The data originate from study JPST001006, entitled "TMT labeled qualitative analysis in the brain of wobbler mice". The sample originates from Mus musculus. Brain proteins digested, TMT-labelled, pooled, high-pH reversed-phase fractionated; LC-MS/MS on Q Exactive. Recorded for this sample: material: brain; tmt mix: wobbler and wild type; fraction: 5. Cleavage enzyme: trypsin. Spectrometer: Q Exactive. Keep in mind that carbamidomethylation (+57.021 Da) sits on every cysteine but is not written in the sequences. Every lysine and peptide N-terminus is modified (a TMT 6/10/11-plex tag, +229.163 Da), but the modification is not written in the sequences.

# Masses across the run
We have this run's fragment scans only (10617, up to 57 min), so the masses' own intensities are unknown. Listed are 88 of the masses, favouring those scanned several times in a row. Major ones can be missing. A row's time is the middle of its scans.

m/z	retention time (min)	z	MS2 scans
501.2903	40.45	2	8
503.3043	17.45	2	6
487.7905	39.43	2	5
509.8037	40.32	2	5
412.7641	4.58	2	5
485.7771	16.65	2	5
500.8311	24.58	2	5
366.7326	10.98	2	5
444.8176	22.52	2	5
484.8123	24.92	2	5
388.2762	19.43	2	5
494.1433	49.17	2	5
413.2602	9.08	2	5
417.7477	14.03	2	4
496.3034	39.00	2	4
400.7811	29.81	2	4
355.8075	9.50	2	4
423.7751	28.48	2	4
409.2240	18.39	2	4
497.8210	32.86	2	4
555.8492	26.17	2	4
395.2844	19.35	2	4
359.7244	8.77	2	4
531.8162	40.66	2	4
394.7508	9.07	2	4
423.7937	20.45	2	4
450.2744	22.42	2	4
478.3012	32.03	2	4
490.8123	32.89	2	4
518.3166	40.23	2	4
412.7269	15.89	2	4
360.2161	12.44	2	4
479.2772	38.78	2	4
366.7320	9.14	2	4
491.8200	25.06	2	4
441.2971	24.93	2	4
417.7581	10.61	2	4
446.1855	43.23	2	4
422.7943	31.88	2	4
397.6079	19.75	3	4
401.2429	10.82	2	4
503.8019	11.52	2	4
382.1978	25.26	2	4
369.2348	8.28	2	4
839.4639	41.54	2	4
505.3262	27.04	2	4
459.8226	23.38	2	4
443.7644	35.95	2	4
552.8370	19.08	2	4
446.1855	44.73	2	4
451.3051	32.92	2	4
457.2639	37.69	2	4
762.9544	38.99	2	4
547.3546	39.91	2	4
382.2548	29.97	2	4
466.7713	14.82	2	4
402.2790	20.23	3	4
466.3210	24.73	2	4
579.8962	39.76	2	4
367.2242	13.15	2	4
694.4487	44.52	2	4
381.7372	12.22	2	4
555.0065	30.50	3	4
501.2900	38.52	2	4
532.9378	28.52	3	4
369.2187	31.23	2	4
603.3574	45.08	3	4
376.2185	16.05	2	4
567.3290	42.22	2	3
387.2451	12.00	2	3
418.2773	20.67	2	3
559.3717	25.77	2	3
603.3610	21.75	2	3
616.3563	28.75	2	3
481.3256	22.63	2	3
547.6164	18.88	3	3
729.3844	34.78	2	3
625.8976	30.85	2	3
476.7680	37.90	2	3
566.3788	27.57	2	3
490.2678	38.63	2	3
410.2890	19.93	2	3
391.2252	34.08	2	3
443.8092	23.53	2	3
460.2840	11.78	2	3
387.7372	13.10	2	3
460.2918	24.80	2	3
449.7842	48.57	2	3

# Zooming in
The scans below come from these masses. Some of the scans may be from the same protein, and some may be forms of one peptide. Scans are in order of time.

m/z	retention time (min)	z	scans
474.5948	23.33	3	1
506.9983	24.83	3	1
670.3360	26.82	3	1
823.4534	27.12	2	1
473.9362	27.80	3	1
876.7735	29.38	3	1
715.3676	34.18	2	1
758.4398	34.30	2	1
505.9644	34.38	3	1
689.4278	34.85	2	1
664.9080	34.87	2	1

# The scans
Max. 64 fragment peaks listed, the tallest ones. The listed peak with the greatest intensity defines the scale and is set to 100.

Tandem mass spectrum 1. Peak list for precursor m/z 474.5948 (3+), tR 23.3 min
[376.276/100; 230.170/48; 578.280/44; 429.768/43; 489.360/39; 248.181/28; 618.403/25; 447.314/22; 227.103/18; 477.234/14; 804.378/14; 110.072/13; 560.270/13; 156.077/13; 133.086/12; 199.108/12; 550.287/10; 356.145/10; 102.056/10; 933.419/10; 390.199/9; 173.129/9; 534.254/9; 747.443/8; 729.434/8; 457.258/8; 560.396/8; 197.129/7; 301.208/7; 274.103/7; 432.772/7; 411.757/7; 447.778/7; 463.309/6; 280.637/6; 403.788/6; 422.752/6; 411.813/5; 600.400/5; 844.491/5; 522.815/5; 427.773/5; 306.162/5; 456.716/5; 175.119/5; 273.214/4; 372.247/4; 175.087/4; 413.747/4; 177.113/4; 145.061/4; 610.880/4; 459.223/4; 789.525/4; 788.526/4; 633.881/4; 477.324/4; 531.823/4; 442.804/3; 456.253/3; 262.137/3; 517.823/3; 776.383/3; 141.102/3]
Top candidate: CSTPEEIK (99%)
Protein: Destrin (Dstn, Q9R0P5)
Ion assignments:
[376.276/100 = y1; 230.170/48 = tag ion; 578.280/44 = b3; 429.768/43 = ?; 489.360/39 = y2; 248.181/28 = ?; 618.403/25 = y3; 447.314/22 = ?; 227.103/18 = internal PE; 477.234/14 = b2; 804.378/14 = b5; 110.072/13 = ?; 560.270/13 = b3-H2O; 156.077/13 = ?; 133.086/12 = ?; 199.108/12 = internal TP; 550.287/10 = a3; 356.145/10 = internal PEE; 102.056/10 = imm. E; 933.419/10 = b6; 390.199/9 = b1; 173.129/9 = ?; 534.254/9 = ?; 747.443/8 = y4; 729.434/8 = y4-H2O; 457.258/8 = ?; 560.396/8 = ?; 197.129/7 = ?; 301.208/7 = ?; 274.103/7 = ?; 432.772/7 = ?; 411.757/7 = ?; 447.778/7 = ?; 463.309/6 = ?; 280.637/6 = ?; 403.788/6 = ?; 422.752/6 = y5 2+; 411.813/5 = ?; 600.400/5 = ?; 844.491/5 = y5; 522.815/5 = ?; 427.773/5 = ?; 306.162/5 = ?; 456.716/5 = ?; 175.119/5 = ?; 273.214/4 = ?; 372.247/4 = ?; 175.087/4 = ?; 413.747/4 = y5-H2O 2+; 177.113/4 = ?; 145.061/4 = ?; 610.880/4 = ?; 459.223/4 = b2-H2O; 789.525/4 = ?; 788.526/4 = ?; 633.881/4 = ?; 477.324/4 = ?; 531.823/4 = ?; 442.804/3 = ?; 456.253/3 = ?; 262.137/3 = ?; 517.823/3 = ?; 776.383/3 = a5; 141.102/3 = ?]

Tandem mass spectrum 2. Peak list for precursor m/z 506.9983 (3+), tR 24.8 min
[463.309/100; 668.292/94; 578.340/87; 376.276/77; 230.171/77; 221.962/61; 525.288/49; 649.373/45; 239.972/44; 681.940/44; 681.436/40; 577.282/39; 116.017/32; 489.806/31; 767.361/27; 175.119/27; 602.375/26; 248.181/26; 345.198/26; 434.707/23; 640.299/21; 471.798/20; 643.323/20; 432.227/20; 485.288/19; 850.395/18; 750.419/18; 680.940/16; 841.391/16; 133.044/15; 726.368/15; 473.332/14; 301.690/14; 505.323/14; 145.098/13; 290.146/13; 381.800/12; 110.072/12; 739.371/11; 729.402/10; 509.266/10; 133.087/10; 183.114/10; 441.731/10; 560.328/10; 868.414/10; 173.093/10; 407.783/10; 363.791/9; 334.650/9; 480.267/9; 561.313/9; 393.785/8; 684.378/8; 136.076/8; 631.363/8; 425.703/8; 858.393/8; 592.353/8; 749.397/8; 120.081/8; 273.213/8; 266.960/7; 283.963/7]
Top candidate: KVGALESK (90%)
Protein: Nuclear distribution protein nudE homolog 1 (Nde1, Q9CZA6) (or a close relative)
Ion assignments:
[463.309/100 = y2; 668.292/94 = ?; 578.340/87 = ?; 376.276/77 = y1; 230.171/77 = tag ion; 221.962/61 = ?; 525.288/49 = ?; 649.373/45 = ?; 239.972/44 = ?; 681.940/44 = ?; 681.436/40 = ?; 577.282/39 = ?; 116.017/32 = ?; 489.806/31 = ?; 767.361/27 = ?; 175.119/27 = ?; 602.375/26 = ?; 248.181/26 = ?; 345.198/26 = ?; 434.707/23 = ?; 640.299/21 = ?; 471.798/20 = ?; 643.323/20 = ?; 432.227/20 = ?; 485.288/19 = ?; 850.395/18 = ?; 750.419/18 = ?; 680.940/16 = ?; 841.391/16 = ?; 133.044/15 = ?; 726.368/15 = ?; 473.332/14 = ?; 301.690/14 = ?; 505.323/14 = ?; 145.098/13 = ?; 290.146/13 = ?; 381.800/12 = ?; 110.072/12 = ?; 739.371/11 = ?; 729.402/10 = ?; 509.266/10 = ?; 133.087/10 = ?; 183.114/10 = ?; 441.731/10 = ?; 560.328/10 = ?; 868.414/10 = ?; 173.093/10 = ?; 407.783/10 = b4 2+; 363.791/9 = ?; 334.650/9 = ?; 480.267/9 = ?; 561.313/9 = ?; 393.785/8 = ?; 684.378/8 = ?; 136.076/8 = ?; 631.363/8 = ?; 425.703/8 = ?; 858.393/8 = ?; 592.353/8 = y3; 749.397/8 = ?; 120.081/8 = ?; 273.213/8 = ?; 266.960/7 = ?; 283.963/7 = ?]

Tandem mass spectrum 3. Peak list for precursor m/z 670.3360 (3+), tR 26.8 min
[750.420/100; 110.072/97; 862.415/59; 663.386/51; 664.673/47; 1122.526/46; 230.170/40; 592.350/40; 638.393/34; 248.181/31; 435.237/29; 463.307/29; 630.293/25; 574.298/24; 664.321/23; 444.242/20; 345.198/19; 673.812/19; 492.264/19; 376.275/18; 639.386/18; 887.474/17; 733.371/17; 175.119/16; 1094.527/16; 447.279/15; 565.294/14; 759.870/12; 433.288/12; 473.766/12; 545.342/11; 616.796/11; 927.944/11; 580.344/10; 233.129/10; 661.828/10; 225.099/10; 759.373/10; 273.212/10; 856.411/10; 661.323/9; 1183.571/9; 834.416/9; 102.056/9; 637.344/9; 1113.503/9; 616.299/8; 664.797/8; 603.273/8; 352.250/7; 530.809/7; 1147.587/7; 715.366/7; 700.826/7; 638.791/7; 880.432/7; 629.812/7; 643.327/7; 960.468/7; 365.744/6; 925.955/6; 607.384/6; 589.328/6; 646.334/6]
Top candidate: DFPGSEPYHSAESK (99%)
Protein: Septin-4 (Septin4, P28661)
Ion assignments:
[750.420/100 = y5; 110.072/97 = imm. H; 862.415/59 = b6; 663.386/51 = y4; 664.673/47 = ?; 1122.526/46 = b8; 230.170/40 = tag ion; 592.350/40 = y3; 638.393/34 = ?; 248.181/31 = ?; 435.237/29 = y6-H2O 2+; 463.307/29 = y2; 630.293/25 = b9 2+; 574.298/24 = y8 2+; 664.321/23 = ?; 444.242/20 = y6 2+; 345.198/19 = b1; 673.812/19 = b10 2+; 492.264/19 = b2; 376.275/18 = y1; 639.386/18 = ?; 887.474/17 = y6; 733.371/17 = b5; 175.119/16 = ?; 1094.527/16 = a8; 447.279/15 = ?; 565.294/14 = y8-H2O 2+; 759.870/12 = y12 2+ isotope; 433.288/12 = ?; 473.766/12 = ?; 545.342/11 = ?; 616.796/11 = ?; 927.944/11 = ?; 580.344/10 = ?; 233.129/10 = ?; 661.828/10 = ?; 225.099/10 = internal HS; 759.373/10 = y12 2+; 273.212/10 = ?; 856.411/10 = ?; 661.323/9 = ?; 1183.571/9 = ?; 834.416/9 = a6; 102.056/9 = imm. E; 637.344/9 = ?; 1113.503/9 = ?; 616.299/8 = ?; 664.797/8 = ?; 603.273/8 = ?; 352.250/7 = ?; 530.809/7 = ?; 1147.587/7 = y8; 715.366/7 = b5-H2O; 700.826/7 = ?; 638.791/7 = ?; 880.432/7 = ?; 629.812/7 = y9-H2O 2+; 643.327/7 = ?; 960.468/7 = ?; 365.744/6 = ?; 925.955/6 = ?; 607.384/6 = ?; 589.328/6 = ?; 646.334/6 = b4]

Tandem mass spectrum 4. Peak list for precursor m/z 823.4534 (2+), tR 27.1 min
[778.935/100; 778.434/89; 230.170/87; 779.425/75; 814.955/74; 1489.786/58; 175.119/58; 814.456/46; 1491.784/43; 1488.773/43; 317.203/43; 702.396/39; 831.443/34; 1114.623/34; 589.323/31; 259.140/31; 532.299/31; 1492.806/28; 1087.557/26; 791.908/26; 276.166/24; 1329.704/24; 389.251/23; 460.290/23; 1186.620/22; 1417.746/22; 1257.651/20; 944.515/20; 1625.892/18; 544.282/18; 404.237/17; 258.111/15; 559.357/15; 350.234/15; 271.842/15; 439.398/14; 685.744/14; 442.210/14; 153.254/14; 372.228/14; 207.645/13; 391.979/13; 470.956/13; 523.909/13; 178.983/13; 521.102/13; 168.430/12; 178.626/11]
Top candidate: SSQGLEQQVAITR (99%)
Protein: 2-oxoglutarate dehydrogenase-like, mitochondrial (Ogdhl, E9Q7L0)
Ion assignments:
[778.935/100 = ?; 778.434/89 = ?; 230.170/87 = tag ion; 779.425/75 = ?; 814.955/74 = precursor-NH3 2+; 1489.786/58 = ?; 175.119/58 = y1; 814.456/46 = precursor-H2O 2+; 1491.784/43 = ?; 1488.773/43 = ?; 317.203/43 = b1; 702.396/39 = b5; 831.443/34 = b6; 1114.623/34 = y10; 589.323/31 = b4; 259.140/31 = y2-NH3; 532.299/31 = b3; 1492.806/28 = ?; 1087.557/26 = b8; 791.908/26 = ?; 276.166/24 = y2; 1329.704/24 = y12; 389.251/23 = y3; 460.290/23 = y4; 1186.620/22 = b9; 1417.746/22 = ?; 1257.651/20 = b10; 944.515/20 = y8; 1625.892/18 = ?; 544.282/18 = ?; 404.237/17 = b2; 258.111/15 = internal EQ; 559.357/15 = y5; 350.234/15 = ?; 271.842/15 = ?; 439.398/14 = ?; 685.744/14 = ?; 442.210/14 = ?; 153.254/14 = ?; 372.228/14 = y3-NH3; 207.645/13 = ?; 391.979/13 = ?; 470.956/13 = ?; 523.909/13 = ?; 178.983/13 = ?; 521.102/13 = ?; 168.430/12 = ?; 178.626/11 = ?]

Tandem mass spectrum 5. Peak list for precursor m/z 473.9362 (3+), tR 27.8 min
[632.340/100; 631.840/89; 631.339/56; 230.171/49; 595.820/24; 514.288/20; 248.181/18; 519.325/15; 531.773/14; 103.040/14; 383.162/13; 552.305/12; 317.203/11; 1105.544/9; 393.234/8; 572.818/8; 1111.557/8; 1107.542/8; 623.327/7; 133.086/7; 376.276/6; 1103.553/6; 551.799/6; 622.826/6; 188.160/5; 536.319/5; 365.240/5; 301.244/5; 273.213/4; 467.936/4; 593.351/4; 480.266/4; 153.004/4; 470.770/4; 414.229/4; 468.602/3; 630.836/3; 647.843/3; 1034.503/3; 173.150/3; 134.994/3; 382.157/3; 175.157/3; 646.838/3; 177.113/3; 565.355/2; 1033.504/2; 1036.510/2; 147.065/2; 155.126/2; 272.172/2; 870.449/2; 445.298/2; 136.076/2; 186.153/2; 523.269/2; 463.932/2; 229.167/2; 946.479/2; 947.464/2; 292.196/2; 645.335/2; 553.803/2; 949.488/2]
Top candidate: no reliable match

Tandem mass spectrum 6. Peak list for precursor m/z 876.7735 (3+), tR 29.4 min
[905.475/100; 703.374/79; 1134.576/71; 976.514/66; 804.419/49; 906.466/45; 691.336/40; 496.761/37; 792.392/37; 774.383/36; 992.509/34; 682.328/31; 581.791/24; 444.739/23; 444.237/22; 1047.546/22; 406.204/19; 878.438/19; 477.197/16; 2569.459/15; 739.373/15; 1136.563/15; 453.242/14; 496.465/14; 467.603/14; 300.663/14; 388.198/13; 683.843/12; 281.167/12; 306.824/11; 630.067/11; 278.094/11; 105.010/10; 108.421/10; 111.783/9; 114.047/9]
Top candidate: AESTSSISSTNSLSAATTPTVGSSR (90%)
Protein: SH3-containing GRB2-like protein 3-interacting protein 1 (Sgip1, Q8VD37)
Ion assignments:
[905.475/100 = b7; 703.374/79 = y7; 1134.576/71 = y12; 976.514/66 = y10; 804.419/49 = y8; 906.466/45 = ?; 691.336/40 = ?; 496.761/37 = ?; 792.392/37 = b6; 774.383/36 = b6-H2O; 992.509/34 = b8; 682.328/31 = ?; 581.791/24 = ?; 444.739/23 = y9-H2O 2+ isotope; 444.237/22 = y9-H2O 2+; 1047.546/22 = y11; 406.204/19 = y4; 878.438/19 = ?; 477.197/16 = ?; 2569.459/15 = ?; 739.373/15 = ?; 1136.563/15 = ?; 453.242/14 = y9 2+; 496.465/14 = ?; 467.603/14 = ?; 300.663/14 = ?; 388.198/13 = y4-H2O; 683.843/12 = ?; 281.167/12 = ?; 306.824/11 = ?; 630.067/11 = ?; 278.094/11 = ?; 105.010/10 = ?; 108.421/10 = ?; 111.783/9 = ?; 114.047/9 = ?]

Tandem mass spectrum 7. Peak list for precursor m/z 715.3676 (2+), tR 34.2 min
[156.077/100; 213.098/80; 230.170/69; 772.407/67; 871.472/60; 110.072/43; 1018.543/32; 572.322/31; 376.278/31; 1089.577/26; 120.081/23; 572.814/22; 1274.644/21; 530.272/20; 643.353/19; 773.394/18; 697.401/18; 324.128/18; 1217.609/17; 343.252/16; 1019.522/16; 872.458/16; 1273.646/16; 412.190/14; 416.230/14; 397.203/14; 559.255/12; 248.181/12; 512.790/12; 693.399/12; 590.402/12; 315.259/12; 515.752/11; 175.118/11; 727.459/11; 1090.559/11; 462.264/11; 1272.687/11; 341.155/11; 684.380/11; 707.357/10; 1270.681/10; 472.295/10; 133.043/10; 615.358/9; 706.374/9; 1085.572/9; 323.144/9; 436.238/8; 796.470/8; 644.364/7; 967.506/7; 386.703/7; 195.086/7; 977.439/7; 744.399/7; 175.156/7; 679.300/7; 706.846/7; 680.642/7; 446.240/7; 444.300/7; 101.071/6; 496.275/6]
Top candidate: ADNIEVFAQGH (99%)
Protein: Tripeptidyl-peptidase 2 (Tpp2, Q64514)
Ion assignments:
[156.077/100 = y1; 213.098/80 = y2; 230.170/69 = tag ion; 772.407/67 = b5; 871.472/60 = b6; 110.072/43 = imm. H; 1018.543/32 = b7; 572.322/31 = ?; 376.278/31 = ?; 1089.577/26 = b8; 120.081/23 = imm. F; 572.814/22 = ?; 1274.644/21 = b10; 530.272/20 = b3; 643.353/19 = b4; 773.394/18 = ?; 697.401/18 = ?; 324.128/18 = y3-NH3; 1217.609/17 = b9; 343.252/16 = ?; 1019.522/16 = ?; 872.458/16 = ?; 1273.646/16 = ?; 412.190/14 = y4; 416.230/14 = b2; 397.203/14 = ?; 559.255/12 = y5; 248.181/12 = ?; 512.790/12 = ?; 693.399/12 = ?; 590.402/12 = ?; 315.259/12 = ?; 515.752/11 = ?; 175.118/11 = ?; 727.459/11 = ?; 1090.559/11 = ?; 462.264/11 = ?; 1272.687/11 = ?; 341.155/11 = y3; 684.380/11 = ?; 707.357/10 = ?; 1270.681/10 = ?; 472.295/10 = ?; 133.043/10 = ?; 615.358/9 = ?; 706.374/9 = precursor-H2O 2+; 1085.572/9 = ?; 323.144/9 = y3-H2O; 436.238/8 = ?; 796.470/8 = ?; 644.364/7 = ?; 967.506/7 = ?; 386.703/7 = ?; 195.086/7 = y2-H2O; 977.439/7 = ?; 744.399/7 = ?; 175.156/7 = ?; 679.300/7 = ?; 706.846/7 = precursor-NH3 2+; 680.642/7 = ?; 446.240/7 = internal VFAQ; 444.300/7 = ?; 101.071/6 = imm. Q; 496.275/6 = ?]

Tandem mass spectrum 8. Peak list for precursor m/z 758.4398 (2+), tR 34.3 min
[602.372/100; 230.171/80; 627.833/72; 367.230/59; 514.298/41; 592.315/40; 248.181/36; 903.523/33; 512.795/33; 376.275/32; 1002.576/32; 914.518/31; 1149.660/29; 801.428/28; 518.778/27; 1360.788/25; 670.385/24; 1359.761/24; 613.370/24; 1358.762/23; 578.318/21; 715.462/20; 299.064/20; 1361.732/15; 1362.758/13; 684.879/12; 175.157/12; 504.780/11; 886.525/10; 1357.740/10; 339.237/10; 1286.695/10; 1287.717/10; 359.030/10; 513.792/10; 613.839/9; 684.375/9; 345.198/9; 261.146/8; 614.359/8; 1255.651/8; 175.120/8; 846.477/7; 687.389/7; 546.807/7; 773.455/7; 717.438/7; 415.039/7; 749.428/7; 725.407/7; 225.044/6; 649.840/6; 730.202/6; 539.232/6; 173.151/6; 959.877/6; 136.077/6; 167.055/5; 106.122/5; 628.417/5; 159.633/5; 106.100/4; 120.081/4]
Top candidate: HFVGMLPEK (99%)
Protein: Destrin (Dstn, Q9R0P5)
Ion assignments:
[602.372/100 = y3; 230.171/80 = tag ion; 627.833/72 = ?; 367.230/59 = b1; 514.298/41 = b2; 592.315/40 = ?; 248.181/36 = ?; 903.523/33 = y6; 512.795/33 = ?; 376.275/32 = y1; 1002.576/32 = y7; 914.518/31 = b6; 1149.660/29 = y8; 801.428/28 = b5; 518.778/27 = ?; 1360.788/25 = ?; 670.385/24 = b4; 1359.761/24 = ?; 613.370/24 = b3; 1358.762/23 = ?; 578.318/21 = ?; 715.462/20 = y4; 299.064/20 = ?; 1361.732/15 = ?; 1362.758/13 = ?; 684.879/12 = ?; 175.157/12 = ?; 504.780/11 = ?; 886.525/10 = ?; 1357.740/10 = ?; 339.237/10 = a1; 1286.695/10 = ?; 1287.717/10 = ?; 359.030/10 = ?; 513.792/10 = ?; 613.839/9 = ?; 684.375/9 = ?; 345.198/9 = ?; 261.146/8 = ?; 614.359/8 = ?; 1255.651/8 = ?; 175.120/8 = ?; 846.477/7 = ?; 687.389/7 = ?; 546.807/7 = ?; 773.455/7 = ?; 717.438/7 = ?; 415.039/7 = ?; 749.428/7 = precursor-H2O 2+; 725.407/7 = ?; 225.044/6 = ?; 649.840/6 = ?; 730.202/6 = ?; 539.232/6 = ?; 173.151/6 = ?; 959.877/6 = ?; 136.077/6 = ?; 167.055/5 = ?; 106.122/5 = ?; 628.417/5 = ?; 159.633/5 = ?; 106.100/4 = ?; 120.081/4 = imm. F]

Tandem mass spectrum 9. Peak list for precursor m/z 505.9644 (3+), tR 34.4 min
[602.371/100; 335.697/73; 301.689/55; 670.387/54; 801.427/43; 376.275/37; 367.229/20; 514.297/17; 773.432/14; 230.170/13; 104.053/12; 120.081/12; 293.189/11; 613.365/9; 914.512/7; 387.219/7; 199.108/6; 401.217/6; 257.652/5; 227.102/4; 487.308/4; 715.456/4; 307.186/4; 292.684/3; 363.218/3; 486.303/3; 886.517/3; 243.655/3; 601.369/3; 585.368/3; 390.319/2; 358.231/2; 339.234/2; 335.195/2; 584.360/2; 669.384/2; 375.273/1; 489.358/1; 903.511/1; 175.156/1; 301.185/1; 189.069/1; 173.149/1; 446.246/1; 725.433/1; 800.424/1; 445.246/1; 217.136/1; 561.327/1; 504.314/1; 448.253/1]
Same neutral mass as scan 8, in a different charge state and at about the same time. Shared peaks include that scan's b3, b4, b5, b6, y1, y3, y4 and y6.
Top candidate: HFVGMLPEK (99%)
Protein: Destrin (Dstn, Q9R0P5)
Ion assignments:
[602.371/100 = y3; 335.697/73 = b4 2+; 301.689/55 = y3 2+; 670.387/54 = b4; 801.427/43 = b5; 376.275/37 = y1; 367.229/20 = b1; 514.297/17 = b2; 773.432/14 = a5; 230.170/13 = tag ion; 104.053/12 = imm. M; 120.081/12 = imm. F; 293.189/11 = ?; 613.365/9 = b3; 914.512/7 = b6; 387.219/7 = ?; 199.108/6 = internal PE-CO; 401.217/6 = b5 2+; 257.652/5 = b2 2+; 227.102/4 = internal PE; 487.308/4 = y2-H2O; 715.456/4 = y4; 307.186/4 = b3 2+; 292.684/3 = y3-H2O 2+; 363.218/3 = ?; 486.303/3 = a2; 886.517/3 = a6; 243.655/3 = ?; 601.369/3 = ?; 585.368/3 = a3; 390.319/2 = ?; 358.231/2 = y4 2+; 339.234/2 = a1; 335.195/2 = ?; 584.360/2 = y3-H2O; 669.384/2 = ?; 375.273/1 = ?; 489.358/1 = ?; 903.511/1 = y6; 175.156/1 = ?; 301.185/1 = ?; 189.069/1 = internal GM; 173.149/1 = ?; 446.246/1 = ?; 725.433/1 = ?; 800.424/1 = ?; 445.246/1 = ?; 217.136/1 = ?; 561.327/1 = ?; 504.314/1 = ?; 448.253/1 = ?]

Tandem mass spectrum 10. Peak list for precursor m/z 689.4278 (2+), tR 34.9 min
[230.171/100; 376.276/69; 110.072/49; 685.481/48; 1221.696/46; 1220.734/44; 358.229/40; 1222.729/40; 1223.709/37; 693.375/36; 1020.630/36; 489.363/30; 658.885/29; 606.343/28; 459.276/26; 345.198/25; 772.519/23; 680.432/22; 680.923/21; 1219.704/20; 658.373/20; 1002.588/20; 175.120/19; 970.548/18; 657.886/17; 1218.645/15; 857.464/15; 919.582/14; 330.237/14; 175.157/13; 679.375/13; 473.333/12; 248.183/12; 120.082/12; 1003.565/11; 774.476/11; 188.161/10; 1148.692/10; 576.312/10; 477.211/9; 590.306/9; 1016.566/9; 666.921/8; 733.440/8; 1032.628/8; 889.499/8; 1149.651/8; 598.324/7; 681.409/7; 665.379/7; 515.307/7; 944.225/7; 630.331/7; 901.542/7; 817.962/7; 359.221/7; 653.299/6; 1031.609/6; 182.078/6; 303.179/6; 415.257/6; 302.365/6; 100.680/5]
Top candidate: QTFSPVLK (99%)
Protein: Rho guanine nucleotide exchange factor 11 (Arhgef11, Q68FM7)
Ion assignments:
[230.171/100 = tag ion; 376.276/69 = y1; 110.072/49 = ?; 685.481/48 = y4; 1221.696/46 = ?; 1220.734/44 = ?; 358.229/40 = b1; 1222.729/40 = ?; 1223.709/37 = ?; 693.375/36 = b4; 1020.630/36 = y7; 489.363/30 = y2; 658.885/29 = ?; 606.343/28 = b3; 459.276/26 = b2; 345.198/25 = ?; 772.519/23 = y5; 680.432/22 = precursor-H2O 2+; 680.923/21 = precursor-NH3 2+; 1219.704/20 = ?; 658.373/20 = ?; 1002.588/20 = b7; 175.120/19 = ?; 970.548/18 = ?; 657.886/17 = ?; 1218.645/15 = ?; 857.464/15 = ?; 919.582/14 = y6; 330.237/14 = a1; 175.157/13 = ?; 679.375/13 = ?; 473.333/12 = ?; 248.183/12 = ?; 120.082/12 = imm. F; 1003.565/11 = ?; 774.476/11 = ?; 188.161/10 = ?; 1148.692/10 = ?; 576.312/10 = ?; 477.211/9 = ?; 590.306/9 = ?; 1016.566/9 = ?; 666.921/8 = ?; 733.440/8 = ?; 1032.628/8 = ?; 889.499/8 = b6; 1149.651/8 = ?; 598.324/7 = ?; 681.409/7 = ?; 665.379/7 = a4; 515.307/7 = ?; 944.225/7 = ?; 630.331/7 = ?; 901.542/7 = ?; 817.962/7 = ?; 359.221/7 = ?; 653.299/6 = ?; 1031.609/6 = ?; 182.078/6 = ?; 303.179/6 = ?; 415.257/6 = ?; 302.365/6 = ?; 100.680/5 = ?]

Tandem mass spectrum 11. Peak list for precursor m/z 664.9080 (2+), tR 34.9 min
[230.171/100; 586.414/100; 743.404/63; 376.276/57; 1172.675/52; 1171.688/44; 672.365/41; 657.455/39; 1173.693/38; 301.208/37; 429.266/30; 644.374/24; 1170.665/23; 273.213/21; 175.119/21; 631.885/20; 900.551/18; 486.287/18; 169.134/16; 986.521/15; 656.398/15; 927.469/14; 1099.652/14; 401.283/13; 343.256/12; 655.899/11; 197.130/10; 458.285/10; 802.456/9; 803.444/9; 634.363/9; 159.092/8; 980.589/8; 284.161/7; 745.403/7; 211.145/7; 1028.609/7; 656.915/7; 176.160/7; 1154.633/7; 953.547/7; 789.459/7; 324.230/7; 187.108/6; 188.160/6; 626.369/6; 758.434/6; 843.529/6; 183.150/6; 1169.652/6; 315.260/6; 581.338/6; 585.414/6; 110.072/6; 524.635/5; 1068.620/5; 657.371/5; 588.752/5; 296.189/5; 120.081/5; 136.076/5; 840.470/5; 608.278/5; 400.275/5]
Top candidate: AQGWAPLK (99%)
Protein: Copine-1 (Cpne1, Q8C166)
Ion assignments:
[230.171/100 = tag ion; 586.414/100 = y3; 743.404/63 = b5; 376.276/57 = y1; 1172.675/52 = ?; 1171.688/44 = ?; 672.365/41 = b4; 657.455/39 = y4; 1173.693/38 = ?; 301.208/37 = b1; 429.266/30 = b2; 644.374/24 = a4; 1170.665/23 = ?; 273.213/21 = a1; 175.119/21 = ?; 631.885/20 = ?; 900.551/18 = y6; 486.287/18 = b3; 169.134/16 = ?; 986.521/15 = ?; 656.398/15 = precursor-NH3 2+; 927.469/14 = ?; 1099.652/14 = ?; 401.283/13 = ?; 343.256/12 = ?; 655.899/11 = precursor-H2O 2+; 197.130/10 = ?; 458.285/10 = ?; 802.456/9 = ?; 803.444/9 = ?; 634.363/9 = ?; 159.092/8 = imm. W; 980.589/8 = ?; 284.161/7 = ?; 745.403/7 = ?; 211.145/7 = internal PL; 1028.609/7 = y7; 656.915/7 = ?; 176.160/7 = ?; 1154.633/7 = ?; 953.547/7 = b7; 789.459/7 = ?; 324.230/7 = ?; 187.108/6 = ?; 188.160/6 = ?; 626.369/6 = ?; 758.434/6 = ?; 843.529/6 = y5; 183.150/6 = internal PL-CO; 1169.652/6 = ?; 315.260/6 = ?; 581.338/6 = ?; 585.414/6 = ?; 110.072/6 = ?; 524.635/5 = ?; 1068.620/5 = ?; 657.371/5 = ?; 588.752/5 = ?; 296.189/5 = ?; 120.081/5 = ?; 136.076/5 = ?; 840.470/5 = ?; 608.278/5 = ?; 400.275/5 = ?]

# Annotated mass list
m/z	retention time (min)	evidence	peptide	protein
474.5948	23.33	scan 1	CSTPEEIK	Dstn
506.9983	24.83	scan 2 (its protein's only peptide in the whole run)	KVGALESK	Nde1 (or a close relative) (rests on one peptide)
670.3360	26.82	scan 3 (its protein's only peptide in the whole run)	DFPGSEPYHSAESK	Septin4 (rests on one peptide)
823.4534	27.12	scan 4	SSQGLEQQVAITR	Ogdhl
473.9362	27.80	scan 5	no label	-
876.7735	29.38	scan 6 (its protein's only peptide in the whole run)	AESTSSISSTNSLSAATTPTVGSSR	Sgip1 (rests on one peptide)
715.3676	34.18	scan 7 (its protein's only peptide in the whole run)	ADNIEVFAQGH	Tpp2 (rests on one peptide)
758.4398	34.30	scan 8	HFVGMLPEK	Dstn
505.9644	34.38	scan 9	HFVGMLPEK	Dstn
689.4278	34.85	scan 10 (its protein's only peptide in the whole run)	QTFSPVLK	Arhgef11 (rests on one peptide)
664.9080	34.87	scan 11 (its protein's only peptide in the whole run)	AQGWAPLK	Cpne1 (rests on one peptide)

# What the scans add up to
- Scans 1, 8 and 9: 2 peptides of Destrin (Dstn, Q9R0P5). These scans cover residues 23-30 and 70-78 of its 165 residues.